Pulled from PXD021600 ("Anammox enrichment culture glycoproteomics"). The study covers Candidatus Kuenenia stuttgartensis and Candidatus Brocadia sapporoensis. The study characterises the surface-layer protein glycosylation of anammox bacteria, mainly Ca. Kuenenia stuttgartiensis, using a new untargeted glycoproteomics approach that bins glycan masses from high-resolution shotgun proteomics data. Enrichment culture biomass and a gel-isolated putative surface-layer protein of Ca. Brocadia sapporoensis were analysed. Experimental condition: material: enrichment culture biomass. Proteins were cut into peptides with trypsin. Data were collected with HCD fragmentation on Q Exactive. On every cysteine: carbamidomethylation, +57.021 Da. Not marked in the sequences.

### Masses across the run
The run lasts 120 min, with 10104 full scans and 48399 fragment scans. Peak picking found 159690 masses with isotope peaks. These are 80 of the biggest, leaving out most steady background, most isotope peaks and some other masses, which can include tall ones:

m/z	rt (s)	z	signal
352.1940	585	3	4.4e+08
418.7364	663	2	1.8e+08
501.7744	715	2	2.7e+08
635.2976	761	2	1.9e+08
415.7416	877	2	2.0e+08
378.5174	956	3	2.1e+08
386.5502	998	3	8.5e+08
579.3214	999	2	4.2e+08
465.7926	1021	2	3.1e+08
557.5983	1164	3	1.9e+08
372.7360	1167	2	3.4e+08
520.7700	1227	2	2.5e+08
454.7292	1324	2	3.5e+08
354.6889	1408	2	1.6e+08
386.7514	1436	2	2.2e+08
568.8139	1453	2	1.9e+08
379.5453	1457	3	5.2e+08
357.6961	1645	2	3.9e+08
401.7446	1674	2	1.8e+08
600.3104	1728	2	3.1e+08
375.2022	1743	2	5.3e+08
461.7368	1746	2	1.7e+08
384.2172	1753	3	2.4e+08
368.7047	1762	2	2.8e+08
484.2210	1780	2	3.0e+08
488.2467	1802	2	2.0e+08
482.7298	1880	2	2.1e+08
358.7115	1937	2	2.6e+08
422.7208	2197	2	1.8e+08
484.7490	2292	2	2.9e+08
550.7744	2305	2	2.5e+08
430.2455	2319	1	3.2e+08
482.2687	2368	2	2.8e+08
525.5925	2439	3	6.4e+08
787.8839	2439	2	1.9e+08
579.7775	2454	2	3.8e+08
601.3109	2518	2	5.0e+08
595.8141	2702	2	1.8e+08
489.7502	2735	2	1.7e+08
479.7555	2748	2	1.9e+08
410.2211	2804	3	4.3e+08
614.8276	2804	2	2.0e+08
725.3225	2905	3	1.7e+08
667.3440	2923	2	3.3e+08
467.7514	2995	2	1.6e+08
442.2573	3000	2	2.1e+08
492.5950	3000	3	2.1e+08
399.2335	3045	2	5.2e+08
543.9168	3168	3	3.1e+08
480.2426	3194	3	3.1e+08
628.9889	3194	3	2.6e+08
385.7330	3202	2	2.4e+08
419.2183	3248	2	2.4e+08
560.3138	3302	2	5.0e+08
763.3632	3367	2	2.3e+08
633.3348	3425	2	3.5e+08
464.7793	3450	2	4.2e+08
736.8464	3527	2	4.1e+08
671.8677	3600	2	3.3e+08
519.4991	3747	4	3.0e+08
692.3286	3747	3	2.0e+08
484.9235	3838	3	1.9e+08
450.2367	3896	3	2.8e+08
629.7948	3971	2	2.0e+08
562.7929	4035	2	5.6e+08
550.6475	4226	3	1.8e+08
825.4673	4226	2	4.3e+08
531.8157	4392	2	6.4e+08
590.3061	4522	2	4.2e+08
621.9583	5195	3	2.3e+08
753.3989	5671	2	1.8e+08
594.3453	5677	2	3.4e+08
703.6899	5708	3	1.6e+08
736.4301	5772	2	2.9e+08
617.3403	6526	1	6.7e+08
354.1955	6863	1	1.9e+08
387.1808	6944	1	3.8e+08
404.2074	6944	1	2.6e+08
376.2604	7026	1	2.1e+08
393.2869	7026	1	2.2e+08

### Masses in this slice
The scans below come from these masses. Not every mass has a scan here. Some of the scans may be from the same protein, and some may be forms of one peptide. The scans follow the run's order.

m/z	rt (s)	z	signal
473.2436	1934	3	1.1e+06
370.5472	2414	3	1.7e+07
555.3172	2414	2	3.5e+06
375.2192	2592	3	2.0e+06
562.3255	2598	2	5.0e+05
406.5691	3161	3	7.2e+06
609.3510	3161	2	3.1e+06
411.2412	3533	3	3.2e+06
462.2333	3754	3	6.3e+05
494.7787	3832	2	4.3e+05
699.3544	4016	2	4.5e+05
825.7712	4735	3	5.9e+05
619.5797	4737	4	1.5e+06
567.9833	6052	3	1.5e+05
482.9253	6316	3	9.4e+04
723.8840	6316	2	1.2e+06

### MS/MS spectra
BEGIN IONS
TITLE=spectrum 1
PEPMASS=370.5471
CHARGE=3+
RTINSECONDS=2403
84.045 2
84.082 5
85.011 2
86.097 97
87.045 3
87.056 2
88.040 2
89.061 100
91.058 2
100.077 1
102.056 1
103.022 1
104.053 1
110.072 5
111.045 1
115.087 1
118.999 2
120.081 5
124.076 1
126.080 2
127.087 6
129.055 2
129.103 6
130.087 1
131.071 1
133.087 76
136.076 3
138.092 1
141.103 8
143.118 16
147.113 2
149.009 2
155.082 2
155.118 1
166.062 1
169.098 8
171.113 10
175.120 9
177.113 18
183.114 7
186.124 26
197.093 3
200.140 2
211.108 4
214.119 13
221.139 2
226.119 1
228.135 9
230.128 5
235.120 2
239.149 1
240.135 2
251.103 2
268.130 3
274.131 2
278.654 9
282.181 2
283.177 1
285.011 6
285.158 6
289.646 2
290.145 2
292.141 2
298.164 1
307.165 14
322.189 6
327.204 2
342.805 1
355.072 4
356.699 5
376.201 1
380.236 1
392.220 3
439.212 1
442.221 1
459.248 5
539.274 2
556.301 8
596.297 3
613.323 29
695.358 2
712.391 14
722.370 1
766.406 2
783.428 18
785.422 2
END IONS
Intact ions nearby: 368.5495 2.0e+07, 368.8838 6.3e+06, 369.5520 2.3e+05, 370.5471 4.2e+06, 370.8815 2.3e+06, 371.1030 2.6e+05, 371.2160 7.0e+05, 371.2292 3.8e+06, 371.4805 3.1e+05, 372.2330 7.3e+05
Best candidate: INVAVGPHFR (0.99)
Protein: Hemerythrin-like domain-containing protein (KsCSTR_01370, Q1PV08, Kuenenia stuttgartiensis)
Peaks accounted for: immonium L/I (86.10), immonium N (87.06), immonium H (110.07), immonium F (120.08), internal-GP-CO (127.09), internal-VA-CO (143.12), internal-GP (155.08), internal-VA (171.11), y1+ (175.12), internal-NV-CO (186.12), a2+ (200.14), b2-NH3+ (211.11), internal-NV (214.12), b2+ (228.14), y3++ (230.13), internal-PH (235.12), y4++ (278.65), internal-NVA (285.16), internal-GPH (292.14), y5++ (307.17), y2+ (322.19), b3+ (327.20), y6++ (356.70), y7++ (392.22), internal-GPHF (439.21), y3-NH3+ (442.22), y3+ (459.25), y4-NH3+ (539.27), y4+ (556.30), y5-NH3+ (596.30), y5+ (613.32), y6-NH3+ (695.36), y6+ (712.39), y7-NH3+ (766.41), y7+ (783.43)

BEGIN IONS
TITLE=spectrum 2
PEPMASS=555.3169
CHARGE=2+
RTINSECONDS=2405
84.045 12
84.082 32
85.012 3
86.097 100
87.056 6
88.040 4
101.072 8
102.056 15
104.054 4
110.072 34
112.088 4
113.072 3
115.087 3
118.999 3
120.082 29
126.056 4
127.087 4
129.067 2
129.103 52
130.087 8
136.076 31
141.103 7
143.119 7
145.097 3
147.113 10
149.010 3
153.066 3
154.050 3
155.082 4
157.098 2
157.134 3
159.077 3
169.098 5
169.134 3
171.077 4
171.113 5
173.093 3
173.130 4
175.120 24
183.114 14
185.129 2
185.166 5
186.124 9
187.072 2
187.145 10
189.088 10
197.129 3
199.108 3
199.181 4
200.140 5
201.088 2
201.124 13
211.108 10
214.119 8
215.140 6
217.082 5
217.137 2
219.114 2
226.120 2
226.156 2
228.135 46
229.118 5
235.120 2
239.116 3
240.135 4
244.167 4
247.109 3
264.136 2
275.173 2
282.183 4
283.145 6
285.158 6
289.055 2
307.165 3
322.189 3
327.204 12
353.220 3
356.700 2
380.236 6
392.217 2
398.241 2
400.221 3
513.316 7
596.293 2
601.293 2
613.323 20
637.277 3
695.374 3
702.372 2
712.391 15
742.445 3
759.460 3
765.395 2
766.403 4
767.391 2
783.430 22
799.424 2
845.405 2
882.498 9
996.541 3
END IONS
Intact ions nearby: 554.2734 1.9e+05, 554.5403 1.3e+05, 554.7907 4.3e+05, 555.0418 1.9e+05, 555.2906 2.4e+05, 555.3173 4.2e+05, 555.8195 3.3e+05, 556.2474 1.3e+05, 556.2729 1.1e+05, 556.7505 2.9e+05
The same neutral mass as scan 1, at another charge and at about the same time. Shared peaks include scan 1's y1+, y2+, y5+, y5++, y6+, y6++, y7+ and y7++.
Best candidate: INVAVGPHFR (0.99)
Protein: Hemerythrin-like domain-containing protein (KsCSTR_01370, Q1PV08, Kuenenia stuttgartiensis)
Peaks accounted for: immonium L/I (86.10), immonium N (87.06), immonium H (110.07), immonium R-NH3 (112.09), immonium F (120.08), internal-GP-CO (127.09), internal-VG-CO (129.10), internal-VA-CO (143.12), internal-GP (155.08), internal-VG (157.10), internal-VA (171.11), y1+ (175.12), internal-NV-CO (186.12), a2+ (200.14), b2-NH3+ (211.11), internal-NV (214.12), b2+ (228.14), internal-PH (235.12), internal-NVA (285.16), y5++ (307.17), y2+ (322.19), b3+ (327.20), y6++ (356.70), y7++ (392.22), b4+ (398.24), y5-NH3+ (596.29), y5+ (613.32), y6+ (712.39), y7-NH3+ (766.40), y7+ (783.43), y8+ (882.50), y9+ (996.54)

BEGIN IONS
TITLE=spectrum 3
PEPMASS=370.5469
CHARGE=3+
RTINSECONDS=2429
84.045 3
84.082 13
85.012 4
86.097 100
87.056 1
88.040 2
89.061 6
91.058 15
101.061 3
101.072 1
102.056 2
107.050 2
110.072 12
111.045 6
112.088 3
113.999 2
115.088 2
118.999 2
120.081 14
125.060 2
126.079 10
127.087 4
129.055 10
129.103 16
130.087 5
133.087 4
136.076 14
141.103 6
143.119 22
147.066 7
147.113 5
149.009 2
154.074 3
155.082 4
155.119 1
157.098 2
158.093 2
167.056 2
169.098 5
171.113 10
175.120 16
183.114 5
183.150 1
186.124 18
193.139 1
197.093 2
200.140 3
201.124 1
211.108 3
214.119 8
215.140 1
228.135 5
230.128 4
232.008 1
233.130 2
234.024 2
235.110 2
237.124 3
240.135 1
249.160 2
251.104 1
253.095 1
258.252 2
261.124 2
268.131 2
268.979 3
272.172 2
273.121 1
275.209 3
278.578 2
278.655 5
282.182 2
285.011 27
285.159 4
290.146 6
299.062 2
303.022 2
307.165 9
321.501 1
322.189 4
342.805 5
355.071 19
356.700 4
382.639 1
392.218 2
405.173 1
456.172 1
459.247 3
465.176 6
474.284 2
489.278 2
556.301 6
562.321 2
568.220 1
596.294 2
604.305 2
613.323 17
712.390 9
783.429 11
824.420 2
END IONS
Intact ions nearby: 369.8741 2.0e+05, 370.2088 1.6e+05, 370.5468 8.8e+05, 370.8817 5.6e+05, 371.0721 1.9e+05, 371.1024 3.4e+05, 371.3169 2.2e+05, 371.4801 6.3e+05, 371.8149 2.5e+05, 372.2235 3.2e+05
The same neutral mass as scan 2, in a different charge state and at about the same time. The peaks in common include scan 2's y1+, y2+, y5+, y5++, y6+, y6++, y7+ and y7++.
Best candidate: INVAVGPHFR (0.99)
Protein: Hemerythrin-like domain-containing protein (KsCSTR_01370, Q1PV08, Kuenenia stuttgartiensis)
Peaks accounted for: immonium L/I (86.10), immonium N (87.06), immonium H (110.07), immonium R-NH3 (112.09), immonium F (120.08), y1-NH3+ (158.09), y1+ (175.12), a2+ (200.14), b2-NH3+ (211.11), b2+ (228.14), y3++ (230.13), y4++ (278.66), internal-NVA (285.16), y5++ (307.17), y2+ (322.19), y6++ (356.70), y7++ (392.22), y3+ (459.25), y4+ (556.30), y5-NH3+ (596.29), y5+ (613.32), y6+ (712.39), y7+ (783.43)

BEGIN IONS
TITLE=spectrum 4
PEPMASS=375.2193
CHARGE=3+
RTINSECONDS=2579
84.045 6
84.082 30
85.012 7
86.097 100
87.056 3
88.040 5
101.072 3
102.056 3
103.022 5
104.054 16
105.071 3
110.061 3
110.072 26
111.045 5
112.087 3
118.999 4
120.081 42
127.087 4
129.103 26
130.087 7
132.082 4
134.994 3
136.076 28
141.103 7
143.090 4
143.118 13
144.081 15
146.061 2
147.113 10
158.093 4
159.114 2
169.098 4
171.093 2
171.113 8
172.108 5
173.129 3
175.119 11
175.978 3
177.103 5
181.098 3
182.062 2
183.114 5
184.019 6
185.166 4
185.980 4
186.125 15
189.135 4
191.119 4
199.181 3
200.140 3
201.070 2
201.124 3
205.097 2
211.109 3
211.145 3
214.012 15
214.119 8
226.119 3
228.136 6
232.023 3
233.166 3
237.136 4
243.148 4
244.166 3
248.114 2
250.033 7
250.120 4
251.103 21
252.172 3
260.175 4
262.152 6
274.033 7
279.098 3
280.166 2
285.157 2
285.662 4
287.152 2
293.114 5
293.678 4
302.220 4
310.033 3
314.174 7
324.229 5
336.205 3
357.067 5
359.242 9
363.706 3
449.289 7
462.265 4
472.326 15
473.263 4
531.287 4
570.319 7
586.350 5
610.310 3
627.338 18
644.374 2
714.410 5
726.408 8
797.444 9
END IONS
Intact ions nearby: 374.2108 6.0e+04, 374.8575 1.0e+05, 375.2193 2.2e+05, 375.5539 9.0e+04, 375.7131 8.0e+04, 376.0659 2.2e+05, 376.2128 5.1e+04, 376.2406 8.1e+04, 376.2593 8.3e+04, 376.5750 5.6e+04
Compared with scan 1, the neutral mass is about 14.02 Da heavier. Shared peaks include scan 1's b2+. Shifted by that mass, divided by the ion's charge: scan 1's y1+ to 189.14, y2+ to 336.21, y3+ to 473.26, y3++ to 237.14, y4+ to 570.32.
Best candidate: INVAVGPHFR(+14.02) (0.70)
Protein: Hemerythrin-like domain-containing protein (KsCSTR_01370, Q1PV08, Kuenenia stuttgartiensis), if the peptide is right
Peaks accounted for: immonium L/I (86.10), immonium N (87.06), immonium H (110.07), immonium F (120.08), y1-NH3+ (172.11), y1+ (189.14), a2+ (200.14), b2-NH3+ (211.11), b2+ (228.14), y3++ (237.14), internal-NVA (285.16), y4++ (285.66), y5++ (314.17), y2+ (336.21), y6++ (363.71), y3+ (473.26), y4+ (570.32), y5-NH3+ (610.31), y5+ (627.34), y6+ (726.41), y7+ (797.44)

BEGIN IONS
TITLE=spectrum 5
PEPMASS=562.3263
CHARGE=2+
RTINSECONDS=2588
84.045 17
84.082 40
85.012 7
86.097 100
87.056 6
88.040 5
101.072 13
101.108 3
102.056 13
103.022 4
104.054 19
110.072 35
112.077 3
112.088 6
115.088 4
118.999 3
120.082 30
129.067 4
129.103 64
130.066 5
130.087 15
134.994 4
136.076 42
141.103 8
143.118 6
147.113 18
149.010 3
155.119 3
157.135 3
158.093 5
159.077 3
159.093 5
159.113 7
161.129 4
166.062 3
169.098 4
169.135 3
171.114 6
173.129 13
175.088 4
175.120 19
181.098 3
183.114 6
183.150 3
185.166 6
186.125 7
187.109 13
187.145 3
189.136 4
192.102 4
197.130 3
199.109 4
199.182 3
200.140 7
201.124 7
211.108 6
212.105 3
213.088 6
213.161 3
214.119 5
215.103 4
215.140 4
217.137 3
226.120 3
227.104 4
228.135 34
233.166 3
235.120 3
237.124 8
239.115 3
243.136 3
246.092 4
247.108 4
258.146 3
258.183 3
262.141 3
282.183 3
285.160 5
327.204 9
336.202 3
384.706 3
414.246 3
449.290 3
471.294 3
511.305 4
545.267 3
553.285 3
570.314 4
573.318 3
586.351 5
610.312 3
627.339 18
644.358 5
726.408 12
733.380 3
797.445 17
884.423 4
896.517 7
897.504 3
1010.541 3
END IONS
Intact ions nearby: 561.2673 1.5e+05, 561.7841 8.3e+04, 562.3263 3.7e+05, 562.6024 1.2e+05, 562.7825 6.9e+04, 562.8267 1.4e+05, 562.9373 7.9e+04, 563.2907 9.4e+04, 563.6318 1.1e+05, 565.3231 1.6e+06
Best candidate: INVAVGPHFR(+14.02) (0.50)
Protein: Hemerythrin-like domain-containing protein (KsCSTR_01370, Q1PV08, Kuenenia stuttgartiensis), if the peptide is right
Peaks accounted for: immonium L/I (86.10), immonium N (87.06), immonium H (110.07), immonium F (120.08), y1+ (189.14), a2+ (200.14), b2-NH3+ (211.11), b2+ (228.14), internal-NVA (285.16), b3+ (327.20), y2+ (336.20), y4-NH3+ (553.29), y4+ (570.31), y5-NH3+ (610.31), y5+ (627.34), y6+ (726.41), y7+ (797.45), y8+ (896.52)

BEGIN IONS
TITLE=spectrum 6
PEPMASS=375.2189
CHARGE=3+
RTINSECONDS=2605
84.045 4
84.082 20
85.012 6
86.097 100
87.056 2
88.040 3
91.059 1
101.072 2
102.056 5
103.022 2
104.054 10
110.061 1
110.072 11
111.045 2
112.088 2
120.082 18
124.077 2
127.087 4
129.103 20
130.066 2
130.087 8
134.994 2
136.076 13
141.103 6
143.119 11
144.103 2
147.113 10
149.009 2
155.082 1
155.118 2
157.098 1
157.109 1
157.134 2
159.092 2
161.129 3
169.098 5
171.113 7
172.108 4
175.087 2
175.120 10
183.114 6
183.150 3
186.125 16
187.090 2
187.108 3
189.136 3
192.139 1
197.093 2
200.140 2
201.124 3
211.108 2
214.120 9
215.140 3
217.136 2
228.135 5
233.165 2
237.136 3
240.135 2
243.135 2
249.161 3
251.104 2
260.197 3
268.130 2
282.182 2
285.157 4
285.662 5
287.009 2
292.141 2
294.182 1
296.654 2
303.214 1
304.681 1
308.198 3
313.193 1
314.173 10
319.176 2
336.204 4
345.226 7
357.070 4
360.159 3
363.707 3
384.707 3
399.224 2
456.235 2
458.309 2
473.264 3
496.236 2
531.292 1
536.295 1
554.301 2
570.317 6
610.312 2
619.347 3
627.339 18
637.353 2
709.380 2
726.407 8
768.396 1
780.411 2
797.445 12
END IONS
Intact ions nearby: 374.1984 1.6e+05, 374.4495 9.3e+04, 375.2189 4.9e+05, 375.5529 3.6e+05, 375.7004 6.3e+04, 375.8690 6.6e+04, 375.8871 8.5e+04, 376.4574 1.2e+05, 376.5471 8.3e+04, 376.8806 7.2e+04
Relative to scan 1, the neutral mass is about 14.02 Da heavier. The peaks in common include scan 1's b2+. Shifted by that mass, divided by the ion's charge: scan 1's y1+ to 189.14, y2+ to 336.20, y3+ to 473.26, y3++ to 237.14, y4+ to 570.32.
Best candidate: INVAVGPHFR(+14.02) (0.85)
Protein: Hemerythrin-like domain-containing protein (KsCSTR_01370, Q1PV08, Kuenenia stuttgartiensis)
Peaks accounted for: immonium L/I (86.10), immonium N (87.06), immonium H (110.07), immonium F (120.08), internal-GP-CO (127.09), internal-VG-CO (129.10), internal-VA-CO (143.12), internal-GP (155.08), internal-VG (157.10), internal-VA (171.11), y1-NH3+ (172.11), internal-NV-CO (186.13), y1+ (189.14), a2+ (200.14), b2-NH3+ (211.11), internal-NV (214.12), b2+ (228.14), y3++ (237.14), internal-NVA (285.16), y4++ (285.66), internal-GPH (292.14), y5++ (314.17), y2-NH3+ (319.18), y2+ (336.20), y6++ (363.71), y7++ (399.22), y3-NH3+ (456.24), y3+ (473.26), y4+ (570.32), y5-NH3+ (610.31), y5+ (627.34), y6-NH3+ (709.38), y6+ (726.41), y7-NH3+ (780.41), y7+ (797.45)

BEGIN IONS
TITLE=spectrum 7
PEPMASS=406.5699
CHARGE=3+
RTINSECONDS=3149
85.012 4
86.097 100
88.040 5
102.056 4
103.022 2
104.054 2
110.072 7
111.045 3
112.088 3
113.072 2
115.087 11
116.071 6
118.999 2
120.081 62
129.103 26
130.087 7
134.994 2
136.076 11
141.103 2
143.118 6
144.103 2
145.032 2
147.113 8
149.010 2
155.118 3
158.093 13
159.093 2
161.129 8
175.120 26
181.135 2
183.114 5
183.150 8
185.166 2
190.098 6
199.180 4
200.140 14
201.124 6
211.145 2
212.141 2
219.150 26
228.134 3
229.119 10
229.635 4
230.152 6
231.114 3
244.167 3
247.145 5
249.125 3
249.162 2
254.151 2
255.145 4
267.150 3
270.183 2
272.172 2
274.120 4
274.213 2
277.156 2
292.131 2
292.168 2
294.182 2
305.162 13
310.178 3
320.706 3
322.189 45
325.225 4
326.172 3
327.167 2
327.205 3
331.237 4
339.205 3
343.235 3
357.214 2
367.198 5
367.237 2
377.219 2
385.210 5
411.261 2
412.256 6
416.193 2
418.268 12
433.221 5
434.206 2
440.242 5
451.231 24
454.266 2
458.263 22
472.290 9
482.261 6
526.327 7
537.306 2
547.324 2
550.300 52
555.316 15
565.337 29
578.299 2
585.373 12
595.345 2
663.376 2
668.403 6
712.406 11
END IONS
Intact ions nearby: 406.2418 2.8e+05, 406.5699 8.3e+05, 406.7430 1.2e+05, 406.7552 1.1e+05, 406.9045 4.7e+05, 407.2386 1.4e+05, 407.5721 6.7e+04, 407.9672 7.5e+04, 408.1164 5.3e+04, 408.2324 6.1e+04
Best candidate: TKLDPIVEFR (0.99)
Protein: Hemerythrin-like domain-containing protein (KsCSTR_01370, Q1PV08, Kuenenia stuttgartiensis)
Peaks accounted for: immonium L/I (86.10), immonium D (88.04), immonium E (102.06), immonium R-NH3 (112.09), immonium F (120.08), y1-NH3+ (158.09), y1+ (175.12), internal-PI-CO (183.15), internal-LD-CO (201.12), internal-PI (211.15), b2-H2O+ (212.14), internal-LD (229.12), b4++ (229.64), b2+ (230.15), y2-NH3+ (305.16), y2+ (322.19), b3-H2O+ (325.23), internal-LDP (326.17), b3+ (343.24), internal-KLD (357.21), y3-H2O+ (433.22), y3-NH3+ (434.21), y3+ (451.23), internal-KLDP (454.27), b4+ (458.26), b5-H2O+ (537.31), y4+ (550.30), b5+ (555.32), b6+ (668.40)

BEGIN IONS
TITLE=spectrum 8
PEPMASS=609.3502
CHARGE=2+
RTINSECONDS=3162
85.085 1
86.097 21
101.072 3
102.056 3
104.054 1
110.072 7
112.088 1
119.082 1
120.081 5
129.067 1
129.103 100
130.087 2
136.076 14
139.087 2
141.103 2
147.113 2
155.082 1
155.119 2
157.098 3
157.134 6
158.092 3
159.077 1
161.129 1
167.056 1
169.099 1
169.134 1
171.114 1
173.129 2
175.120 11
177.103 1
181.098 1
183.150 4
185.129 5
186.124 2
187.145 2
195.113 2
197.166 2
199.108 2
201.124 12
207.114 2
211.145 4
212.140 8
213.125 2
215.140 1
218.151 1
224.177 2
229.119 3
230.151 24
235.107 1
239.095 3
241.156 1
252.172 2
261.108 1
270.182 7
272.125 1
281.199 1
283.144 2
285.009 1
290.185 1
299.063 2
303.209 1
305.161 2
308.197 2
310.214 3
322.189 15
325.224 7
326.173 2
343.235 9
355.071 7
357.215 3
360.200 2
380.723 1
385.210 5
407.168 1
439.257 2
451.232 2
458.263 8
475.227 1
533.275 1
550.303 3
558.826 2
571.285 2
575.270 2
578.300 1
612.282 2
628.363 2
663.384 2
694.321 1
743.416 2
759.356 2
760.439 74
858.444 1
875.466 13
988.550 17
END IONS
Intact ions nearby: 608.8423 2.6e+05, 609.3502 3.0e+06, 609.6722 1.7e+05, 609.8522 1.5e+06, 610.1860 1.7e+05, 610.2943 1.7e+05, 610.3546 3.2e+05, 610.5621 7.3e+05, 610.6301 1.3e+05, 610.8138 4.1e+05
The same neutral mass as scan 7, at another charge and at about the same time. The peaks in common include that scan's b2+, b3+, b4+, y1+, y2+, y3+ and y4+.
Best candidate: TKLDPIVEFR (0.99)
Protein: Hemerythrin-like domain-containing protein (KsCSTR_01370, Q1PV08, Kuenenia stuttgartiensis)
Peaks accounted for: immonium L/I (86.10), immonium E (102.06), immonium R-NH3 (112.09), immonium F (120.08), y1-NH3+ (158.09), y1+ (175.12), internal-PI-CO (183.15), internal-LD-CO (201.12), internal-PI (211.15), b2-H2O+ (212.14), b2-NH3+ (213.13), internal-LD (229.12), b2+ (230.15), y2-NH3+ (305.16), internal-PIV (310.21), y2+ (322.19), b3-H2O+ (325.22), internal-LDP (326.17), b3+ (343.24), internal-KLD (357.22), y6++ (380.72), internal-LDPI (439.26), y3+ (451.23), b4+ (458.26), y4-NH3+ (533.28), y4+ (550.30), y9++ (558.83), y5+ (663.38), y6-NH3+ (743.42), y6+ (760.44), y7-NH3+ (858.44), y7+ (875.47), y8+ (988.55)

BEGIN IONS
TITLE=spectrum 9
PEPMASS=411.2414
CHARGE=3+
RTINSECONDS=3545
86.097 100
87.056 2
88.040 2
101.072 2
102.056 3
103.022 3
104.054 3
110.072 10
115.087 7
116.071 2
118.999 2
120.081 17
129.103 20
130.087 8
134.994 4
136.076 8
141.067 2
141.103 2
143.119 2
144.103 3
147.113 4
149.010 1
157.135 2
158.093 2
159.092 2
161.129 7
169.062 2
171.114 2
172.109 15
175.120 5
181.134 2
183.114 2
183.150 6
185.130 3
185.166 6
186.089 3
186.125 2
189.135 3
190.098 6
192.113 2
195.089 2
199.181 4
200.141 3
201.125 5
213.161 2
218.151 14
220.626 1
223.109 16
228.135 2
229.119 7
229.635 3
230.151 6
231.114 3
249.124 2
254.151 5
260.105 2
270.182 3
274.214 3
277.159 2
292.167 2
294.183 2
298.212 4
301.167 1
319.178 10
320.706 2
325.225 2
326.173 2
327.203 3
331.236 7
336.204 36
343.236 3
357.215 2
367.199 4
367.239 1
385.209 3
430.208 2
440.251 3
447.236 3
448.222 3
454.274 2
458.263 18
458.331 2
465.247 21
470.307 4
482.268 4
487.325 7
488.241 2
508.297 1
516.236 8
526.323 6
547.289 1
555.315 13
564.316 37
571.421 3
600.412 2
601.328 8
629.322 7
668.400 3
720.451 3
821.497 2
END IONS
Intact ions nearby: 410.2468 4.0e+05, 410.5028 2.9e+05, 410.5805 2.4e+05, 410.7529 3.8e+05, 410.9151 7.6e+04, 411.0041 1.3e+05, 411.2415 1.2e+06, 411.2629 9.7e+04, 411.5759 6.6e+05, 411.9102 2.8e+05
Against scan 7, this peptide measures about 14.01 Da heavier. Shared peaks include that scan's b2+, b3+, b4+, b4++, b5+ and b6+. Moved by the same mass: that scan's y1+ to 189.14, y2+ to 336.20, y3+ to 465.25, y4+ to 564.32.
Best candidate: TKLDPIVEFR(+14.02) (0.85)
Protein: Hemerythrin-like domain-containing protein (KsCSTR_01370, Q1PV08, Kuenenia stuttgartiensis)
Peaks accounted for: immonium L/I (86.10), immonium D (88.04), immonium E (102.06), immonium F (120.08), y1-NH3+ (172.11), internal-IV-CO (185.17), y1+ (189.14), internal-LD-CO (201.13), internal-IV (213.16), internal-LD (229.12), b4++ (229.64), b2+ (230.15), y2-NH3+ (319.18), b3-H2O+ (325.23), internal-LDP (326.17), y2+ (336.20), b3+ (343.24), internal-KLD (357.22), b4-H2O+ (440.25), y3-H2O+ (447.24), y3-NH3+ (448.22), b4+ (458.26), y3+ (465.25), y4-NH3+ (547.29), b5+ (555.32), y4+ (564.32), b6+ (668.40)

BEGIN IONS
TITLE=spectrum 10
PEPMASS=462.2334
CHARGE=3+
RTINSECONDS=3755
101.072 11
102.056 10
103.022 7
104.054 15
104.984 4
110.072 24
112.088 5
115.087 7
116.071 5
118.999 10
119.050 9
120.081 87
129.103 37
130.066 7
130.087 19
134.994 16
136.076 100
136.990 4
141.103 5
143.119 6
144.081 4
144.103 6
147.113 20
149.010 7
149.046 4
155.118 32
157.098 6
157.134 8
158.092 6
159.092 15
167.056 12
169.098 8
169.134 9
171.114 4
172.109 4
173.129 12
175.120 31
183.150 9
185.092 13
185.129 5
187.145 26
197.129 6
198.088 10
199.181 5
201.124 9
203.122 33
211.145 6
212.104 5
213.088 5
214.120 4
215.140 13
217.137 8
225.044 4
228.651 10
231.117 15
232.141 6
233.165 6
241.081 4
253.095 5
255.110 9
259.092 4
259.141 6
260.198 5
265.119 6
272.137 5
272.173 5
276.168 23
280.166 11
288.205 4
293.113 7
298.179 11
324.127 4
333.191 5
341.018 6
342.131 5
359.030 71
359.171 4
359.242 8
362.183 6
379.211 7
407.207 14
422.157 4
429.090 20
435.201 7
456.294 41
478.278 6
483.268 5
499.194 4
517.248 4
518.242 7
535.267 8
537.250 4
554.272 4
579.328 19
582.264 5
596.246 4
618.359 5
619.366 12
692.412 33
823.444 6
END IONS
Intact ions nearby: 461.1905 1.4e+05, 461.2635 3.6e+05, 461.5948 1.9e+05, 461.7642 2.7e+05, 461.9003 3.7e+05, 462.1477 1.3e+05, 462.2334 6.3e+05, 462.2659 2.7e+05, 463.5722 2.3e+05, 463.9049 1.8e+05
Best candidate: YEEETLYPALR isolated at M+1 (0.90)
Protein: Hemerythrin-like domain-containing protein (KsCSTR_01370, Q1PV08, Kuenenia stuttgartiensis)
Peaks accounted for: immonium E (102.06), immonium R-NH3 (112.09), immonium Y (136.08), y1-NH3+ (158.09), y1+ (175.12), y4++ (228.65), a2+ (265.12), y2+ (288.21), b2+ (293.11), y3+ (359.24), b3+ (422.16), y4+ (456.29)

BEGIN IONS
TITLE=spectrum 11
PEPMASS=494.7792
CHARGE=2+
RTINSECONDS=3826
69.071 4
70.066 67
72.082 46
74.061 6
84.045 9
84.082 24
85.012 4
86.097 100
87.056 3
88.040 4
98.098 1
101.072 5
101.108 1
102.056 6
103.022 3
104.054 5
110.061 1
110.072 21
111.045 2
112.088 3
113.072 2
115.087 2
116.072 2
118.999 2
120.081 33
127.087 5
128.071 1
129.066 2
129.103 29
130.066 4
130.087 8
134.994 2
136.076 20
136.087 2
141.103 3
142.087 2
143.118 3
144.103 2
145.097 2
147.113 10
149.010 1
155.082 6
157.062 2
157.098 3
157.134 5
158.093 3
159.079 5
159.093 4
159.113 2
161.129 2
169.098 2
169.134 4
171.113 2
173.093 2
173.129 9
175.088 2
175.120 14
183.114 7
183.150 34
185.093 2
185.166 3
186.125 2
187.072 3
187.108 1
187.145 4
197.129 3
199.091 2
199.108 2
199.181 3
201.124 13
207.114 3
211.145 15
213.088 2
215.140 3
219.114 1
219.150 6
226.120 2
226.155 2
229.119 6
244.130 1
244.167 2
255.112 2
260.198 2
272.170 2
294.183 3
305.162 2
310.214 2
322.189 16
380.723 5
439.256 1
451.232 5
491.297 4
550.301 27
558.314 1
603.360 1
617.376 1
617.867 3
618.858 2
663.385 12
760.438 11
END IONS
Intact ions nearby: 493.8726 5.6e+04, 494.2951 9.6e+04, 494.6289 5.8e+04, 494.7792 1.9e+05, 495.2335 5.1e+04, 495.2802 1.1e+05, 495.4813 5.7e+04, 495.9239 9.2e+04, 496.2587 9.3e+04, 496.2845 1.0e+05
Relative to scan 8, this peptide measures about 229.14 Da lighter. The peaks in common include that scan's y1+, y2+, y3+, y4+, y5+, y6+ and y6++. Moved by the same mass: that scan's b4+ to 229.12 (b2+ here).
Best candidate: LDPIVEFR (0.99)
Protein: Hemerythrin-like domain-containing protein (KsCSTR_01370, Q1PV08, Kuenenia stuttgartiensis)
Peaks accounted for: immonium P (70.07), immonium V (72.08), immonium E-H2O (84.05), immonium L/I (86.10), immonium D (88.04), immonium E (102.06), immonium R-NH3 (112.09), immonium F (120.08), y1-NH3+ (158.09), y1+ (175.12), internal-PI-CO (183.15), internal-DP-CO (185.09), a2+ (201.12), internal-PI (211.15), internal-DP (213.09), b2+ (229.12), y2-NH3+ (305.16), internal-PIV (310.21), y2+ (322.19), y6++ (380.72), b4+ (439.26), y3+ (451.23), y4+ (550.30), y5+ (663.39), y6+ (760.44)

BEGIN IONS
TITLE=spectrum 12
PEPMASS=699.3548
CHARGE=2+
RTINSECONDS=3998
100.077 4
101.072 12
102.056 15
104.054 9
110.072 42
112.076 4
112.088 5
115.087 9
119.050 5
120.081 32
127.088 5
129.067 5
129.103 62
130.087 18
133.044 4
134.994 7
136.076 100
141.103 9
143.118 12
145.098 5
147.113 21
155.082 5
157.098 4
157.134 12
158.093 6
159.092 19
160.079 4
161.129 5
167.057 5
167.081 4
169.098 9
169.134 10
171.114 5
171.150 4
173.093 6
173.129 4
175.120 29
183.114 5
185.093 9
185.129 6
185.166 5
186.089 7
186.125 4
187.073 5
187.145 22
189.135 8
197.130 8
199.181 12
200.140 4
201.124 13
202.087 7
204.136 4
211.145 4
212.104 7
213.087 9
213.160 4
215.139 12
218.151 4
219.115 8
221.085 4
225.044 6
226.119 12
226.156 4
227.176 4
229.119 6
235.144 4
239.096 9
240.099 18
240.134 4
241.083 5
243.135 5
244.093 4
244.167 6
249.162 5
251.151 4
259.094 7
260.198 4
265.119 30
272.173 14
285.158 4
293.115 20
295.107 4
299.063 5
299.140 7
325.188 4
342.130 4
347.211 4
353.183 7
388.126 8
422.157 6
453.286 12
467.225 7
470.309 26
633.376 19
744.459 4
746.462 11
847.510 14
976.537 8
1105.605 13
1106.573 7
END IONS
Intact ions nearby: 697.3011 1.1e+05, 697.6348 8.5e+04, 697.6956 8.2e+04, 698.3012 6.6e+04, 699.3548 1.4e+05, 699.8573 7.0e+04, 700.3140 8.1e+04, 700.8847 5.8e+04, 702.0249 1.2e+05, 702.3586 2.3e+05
Best candidate: YEEETLYPALR(+14.02) (0.45)
Protein: Hemerythrin-like domain-containing protein (KsCSTR_01370, Q1PV08, Kuenenia stuttgartiensis), if the peptide is right
Peaks accounted for: immonium E (102.06), immonium Y (136.08), y1+ (189.14), a2+ (265.12), b2+ (293.12), b3+ (422.16), y4-NH3+ (453.29), y4+ (470.31), y5+ (633.38), y6+ (746.46), y7+ (847.51), y8+ (976.54), y9+ (1105.61)

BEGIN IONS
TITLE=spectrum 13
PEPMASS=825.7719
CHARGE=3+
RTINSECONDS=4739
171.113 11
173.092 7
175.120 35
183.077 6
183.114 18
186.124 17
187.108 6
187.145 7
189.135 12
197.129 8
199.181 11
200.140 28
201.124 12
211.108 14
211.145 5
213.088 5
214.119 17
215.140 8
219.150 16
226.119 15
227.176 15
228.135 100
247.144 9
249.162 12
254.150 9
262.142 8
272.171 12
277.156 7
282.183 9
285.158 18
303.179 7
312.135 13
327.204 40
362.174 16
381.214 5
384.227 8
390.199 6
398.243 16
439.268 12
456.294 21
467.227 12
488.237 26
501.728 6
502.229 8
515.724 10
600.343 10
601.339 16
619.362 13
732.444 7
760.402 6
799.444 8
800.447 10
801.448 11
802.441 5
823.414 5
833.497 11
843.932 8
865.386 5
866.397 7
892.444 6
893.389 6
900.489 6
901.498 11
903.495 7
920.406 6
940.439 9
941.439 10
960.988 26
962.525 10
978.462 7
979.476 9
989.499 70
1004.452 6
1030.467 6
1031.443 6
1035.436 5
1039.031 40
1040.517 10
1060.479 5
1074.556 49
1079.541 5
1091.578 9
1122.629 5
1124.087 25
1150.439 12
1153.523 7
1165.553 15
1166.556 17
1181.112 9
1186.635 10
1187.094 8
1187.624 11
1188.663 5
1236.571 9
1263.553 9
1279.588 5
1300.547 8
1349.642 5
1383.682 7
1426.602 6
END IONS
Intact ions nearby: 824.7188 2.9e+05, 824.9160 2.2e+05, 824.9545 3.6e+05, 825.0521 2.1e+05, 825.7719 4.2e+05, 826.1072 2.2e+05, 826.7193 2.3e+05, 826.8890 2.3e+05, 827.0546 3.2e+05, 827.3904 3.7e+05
Best candidate: INVAVGPHFRYEEETLYPALR isolated at M+1 (0.99)
Protein: Hemerythrin-like domain-containing protein (KsCSTR_01370, Q1PV08, Kuenenia stuttgartiensis)
Peaks accounted for: internal-VA (171.11), y1+ (175.12), internal-NV-CO (186.12), internal-TL-CO (187.15), internal-TL-H2O (197.13), a2+ (200.14), b2-NH3+ (211.11), internal-NV (214.12), internal-TL (215.14), b2+ (228.14), internal-LY-CO (249.16), internal-VGP (254.15), internal-LY (277.16), internal-PAL (282.18), internal-NVA (285.16), b3+ (327.20), b4-NH3+ (381.21), internal-NVAV (384.23), b4+ (398.24), y4-NH3+ (439.27), y4+ (456.29), y5+ (619.36), y6+ (732.44), y7+ (833.50), y13++ (843.93), y15++ (960.99), y16++ (989.50), y17++ (1039.03), y18++ (1074.56), y9+ (1091.58), y19++ (1124.09), y20++ (1181.11), y11+ (1383.68)

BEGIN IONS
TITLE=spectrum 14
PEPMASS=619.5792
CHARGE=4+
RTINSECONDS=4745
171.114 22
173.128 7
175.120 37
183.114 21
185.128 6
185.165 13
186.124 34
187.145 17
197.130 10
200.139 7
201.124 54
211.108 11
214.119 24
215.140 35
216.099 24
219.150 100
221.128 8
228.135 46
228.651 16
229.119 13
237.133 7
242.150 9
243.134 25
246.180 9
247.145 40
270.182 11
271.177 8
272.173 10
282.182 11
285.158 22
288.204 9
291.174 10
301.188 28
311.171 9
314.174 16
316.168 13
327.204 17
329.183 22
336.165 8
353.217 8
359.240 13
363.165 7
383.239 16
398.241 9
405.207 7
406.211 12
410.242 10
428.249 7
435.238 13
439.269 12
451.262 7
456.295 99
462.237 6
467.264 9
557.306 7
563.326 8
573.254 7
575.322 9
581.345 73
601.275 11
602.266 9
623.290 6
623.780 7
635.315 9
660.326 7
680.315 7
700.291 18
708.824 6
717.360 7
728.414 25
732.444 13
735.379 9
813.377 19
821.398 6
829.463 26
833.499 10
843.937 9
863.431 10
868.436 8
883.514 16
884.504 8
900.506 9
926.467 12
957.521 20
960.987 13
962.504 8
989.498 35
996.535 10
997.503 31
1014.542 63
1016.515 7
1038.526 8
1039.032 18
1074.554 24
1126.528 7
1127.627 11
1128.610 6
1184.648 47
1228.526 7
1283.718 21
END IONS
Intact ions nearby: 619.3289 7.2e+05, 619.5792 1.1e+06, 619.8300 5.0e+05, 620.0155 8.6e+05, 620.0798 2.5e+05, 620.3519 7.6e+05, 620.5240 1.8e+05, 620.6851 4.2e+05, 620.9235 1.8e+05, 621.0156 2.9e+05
Best candidate: INVAVGPHFRYEEETLYPALR isolated at M+1 (0.99)
Protein: Hemerythrin-like domain-containing protein (KsCSTR_01370, Q1PV08, Kuenenia stuttgartiensis)
Peaks accounted for: y1+ (175.12), a2+ (200.14), b2-NH3+ (211.11), b2+ (228.14), y4++ (228.65), internal-VAV (270.18), y2-NH3+ (271.18), internal-PAL (282.18), internal-NVA (285.16), y2+ (288.20), b3+ (327.20), y3+ (359.24), b4+ (398.24), y4-NH3+ (439.27), y4+ (456.30), y6+ (732.44), y7+ (833.50), y13++ (843.94), y15++ (960.99), y16++ (989.50), y17++ (1039.03), y18++ (1074.55)

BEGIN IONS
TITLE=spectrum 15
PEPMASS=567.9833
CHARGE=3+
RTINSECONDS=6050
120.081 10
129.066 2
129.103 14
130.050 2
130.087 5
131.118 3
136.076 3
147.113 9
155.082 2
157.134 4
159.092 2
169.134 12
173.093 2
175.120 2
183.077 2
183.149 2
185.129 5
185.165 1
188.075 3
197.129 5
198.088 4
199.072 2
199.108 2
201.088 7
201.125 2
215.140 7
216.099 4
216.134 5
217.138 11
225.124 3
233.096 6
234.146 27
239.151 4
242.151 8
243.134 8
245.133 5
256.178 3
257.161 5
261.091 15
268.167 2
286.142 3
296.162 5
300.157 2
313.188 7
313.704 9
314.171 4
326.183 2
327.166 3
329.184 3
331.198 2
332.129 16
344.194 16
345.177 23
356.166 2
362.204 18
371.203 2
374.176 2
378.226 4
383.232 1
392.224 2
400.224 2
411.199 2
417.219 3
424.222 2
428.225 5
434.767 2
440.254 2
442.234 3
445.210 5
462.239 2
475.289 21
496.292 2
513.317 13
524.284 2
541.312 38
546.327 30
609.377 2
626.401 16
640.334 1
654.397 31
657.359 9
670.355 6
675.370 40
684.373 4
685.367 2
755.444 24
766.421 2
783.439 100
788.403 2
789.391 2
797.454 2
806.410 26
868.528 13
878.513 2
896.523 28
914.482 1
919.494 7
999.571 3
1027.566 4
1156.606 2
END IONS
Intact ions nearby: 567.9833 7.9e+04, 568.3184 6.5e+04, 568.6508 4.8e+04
Best candidate: VRDGLLELMEALQSK (0.99)
Protein: Hemerythrin-like domain-containing protein (KsCSTR_01370, Q1PV08, Kuenenia stuttgartiensis)
Peaks accounted for: y1-H2O+ (129.10), y1-NH3+ (130.09), y1+ (147.11), internal-AL-CO (157.13), y3-NH3++ (173.09), internal-EA-H2O (183.08), internal-AL (185.13), internal-QS-H2O (198.09), internal-EA (201.09), internal-LE-CO (215.14), internal-QS (216.10), y2-H2O+ (216.13), internal-LM-CO (217.14), internal-LE-H2O (225.12), internal-ME-CO (233.10), y2+ (234.15), b2-NH3+ (239.15), internal-LQ (242.15), internal-LE (243.13), internal-LM (245.13), b2+ (256.18), internal-ME (261.09), internal-DGL (286.14), internal-EAL-H2O (296.16), internal-ALQ (313.19), internal-EAL (314.17), y6-H2O++ (329.18), internal-MEA (332.13), y3-H2O+ (344.19), y3-NH3+ (345.18), internal-ELM-H2O (356.17), y3+ (362.20), b3+ (371.20), internal-ELM (374.18), b7++ (392.22), b4-NH3+ (411.20), b4+ (428.23), b8-NH3++ (440.25), internal-EALQ (442.23), internal-LMEA (445.21), y4+ (475.29), a5+ (513.32), b5-NH3+ (524.28), b5+ (541.31), y5+ (546.33), a6+ (626.40), b6+ (654.40), y6-H2O+ (657.36), y6+ (675.37), a7+ (755.44), b7+ (783.44), y7-H2O+ (788.40), y7-NH3+ (789.39), y7+ (806.41), a8+ (868.53), b8-H2O+ (878.51), b8+ (896.52), y8+ (919.49), a9+ (999.57), b9+ (1027.57), b10+ (1156.61)

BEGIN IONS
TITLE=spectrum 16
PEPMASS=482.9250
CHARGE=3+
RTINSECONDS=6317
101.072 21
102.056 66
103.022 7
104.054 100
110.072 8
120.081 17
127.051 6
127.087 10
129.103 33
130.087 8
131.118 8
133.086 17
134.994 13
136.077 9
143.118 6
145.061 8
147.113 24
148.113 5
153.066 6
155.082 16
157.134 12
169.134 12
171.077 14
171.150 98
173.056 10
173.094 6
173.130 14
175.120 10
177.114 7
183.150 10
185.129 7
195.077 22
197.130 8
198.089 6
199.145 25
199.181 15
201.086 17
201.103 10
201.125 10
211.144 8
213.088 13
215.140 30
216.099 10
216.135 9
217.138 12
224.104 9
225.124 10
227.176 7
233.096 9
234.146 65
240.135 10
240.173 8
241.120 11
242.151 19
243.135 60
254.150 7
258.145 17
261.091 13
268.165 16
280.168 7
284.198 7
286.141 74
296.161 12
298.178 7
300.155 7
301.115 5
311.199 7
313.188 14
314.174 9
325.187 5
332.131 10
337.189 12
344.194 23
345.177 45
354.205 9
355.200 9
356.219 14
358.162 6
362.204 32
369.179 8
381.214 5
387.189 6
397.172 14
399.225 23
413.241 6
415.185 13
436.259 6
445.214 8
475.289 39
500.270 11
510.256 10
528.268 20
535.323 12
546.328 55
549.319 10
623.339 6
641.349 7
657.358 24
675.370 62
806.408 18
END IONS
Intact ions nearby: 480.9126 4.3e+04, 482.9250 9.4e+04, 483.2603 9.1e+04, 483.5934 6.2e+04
Relative to scan 15, the neutral mass is about 255.17 Da lighter. Recurring here: scan 15's y1+, y2+, y3+, y4+, y5+, y6+ and y7+. Moved by the same mass: scan 15's b4+ to 173.06 (b2+ here), b5+ to 286.14 (b3+ here), b6+ to 399.23 (b4+ here), b7+ to 528.27 (b5+ here), b8+ to 641.35 (b6+ here).
Best candidate: DGLLELMEALQSK (0.99)
Protein: Hemerythrin-like domain-containing protein (KsCSTR_01370, Q1PV08, Kuenenia stuttgartiensis)
Peaks accounted for: immonium Q (101.07), immonium E (102.06), immonium M (104.05), y1-H2O+ (129.10), y1-NH3+ (130.09), a2+ (145.06), y1+ (147.11), internal-AL-CO (157.13), b2+ (173.06), y3-NH3++ (173.09), internal-AL (185.13), internal-QS-H2O (198.09), internal-LL-CO (199.18), internal-EA (201.09), internal-LE-CO (215.14), internal-QS (216.10), y2-H2O+ (216.14), internal-LE-H2O (225.12), internal-LL (227.18), internal-ME-CO (233.10), y2+ (234.15), internal-LQ (242.15), internal-LE (243.14), a3+ (258.15), internal-ME (261.09), internal-GLL (284.20), b3+ (286.14), internal-EAL-H2O (296.16), internal-ALQ (313.19), internal-EAL (314.17), internal-MEA (332.13), y3-H2O+ (344.19), y3-NH3+ (345.18), internal-LLE (356.22), y3+ (362.20), b4-H2O+ (381.21), b4+ (399.23), internal-GLLE (413.24), internal-LMEA (445.21), y4+ (475.29), a5+ (500.27), b5-H2O+ (510.26), b5+ (528.27), y5+ (546.33), b6-H2O+ (623.34), b6+ (641.35), y6-H2O+ (657.36), y6+ (675.37), y7+ (806.41)

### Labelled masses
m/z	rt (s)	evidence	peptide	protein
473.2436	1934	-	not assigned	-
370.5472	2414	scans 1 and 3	INVAVGPHFR	Hemerythrin-like domain-containing protein (Q1PV08)
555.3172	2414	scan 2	INVAVGPHFR	Hemerythrin-like domain-containing protein (Q1PV08)
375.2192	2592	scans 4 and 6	INVAVGPHFR(+14.02)	Hemerythrin-like domain-containing protein (Q1PV08)
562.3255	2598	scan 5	INVAVGPHFR(+14.02) (only a guess)	Hemerythrin-like domain-containing protein (Q1PV08), if the peptide is right
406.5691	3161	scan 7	TKLDPIVEFR	Hemerythrin-like domain-containing protein (Q1PV08)
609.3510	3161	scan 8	TKLDPIVEFR	Hemerythrin-like domain-containing protein (Q1PV08)
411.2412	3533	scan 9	TKLDPIVEFR(+14.02)	Hemerythrin-like domain-containing protein (Q1PV08)
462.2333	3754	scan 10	YEEETLYPALR isolated at M+1	Hemerythrin-like domain-containing protein (Q1PV08)
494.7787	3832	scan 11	LDPIVEFR	Hemerythrin-like domain-containing protein (Q1PV08)
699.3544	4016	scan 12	YEEETLYPALR(+14.02) (only a guess)	Hemerythrin-like domain-containing protein (Q1PV08), if the peptide is right
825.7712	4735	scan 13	INVAVGPHFRYEEETLYPALR isolated at M+1	Hemerythrin-like domain-containing protein (Q1PV08)
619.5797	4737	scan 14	INVAVGPHFRYEEETLYPALR isolated at M+1	Hemerythrin-like domain-containing protein (Q1PV08)
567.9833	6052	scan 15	VRDGLLELMEALQSK	Hemerythrin-like domain-containing protein (Q1PV08)
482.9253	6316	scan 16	DGLLELMEALQSK	Hemerythrin-like domain-containing protein (Q1PV08)
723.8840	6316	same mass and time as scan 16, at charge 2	DGLLELMEALQSK	Hemerythrin-like domain-containing protein (Q1PV08)

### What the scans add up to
- Scans 1, 2, 3, 6, 7, 8, 9, 10, 11, 13, 14, 15 and 16: 7 peptides of Hemerythrin-like domain-containing protein (KsCSTR_01370, Q1PV08, Kuenenia stuttgartiensis). These scans cover residues 2-11, 17-31 and 43-63 of its 160 residues. Scans 4, 5 and 12 may belong here too.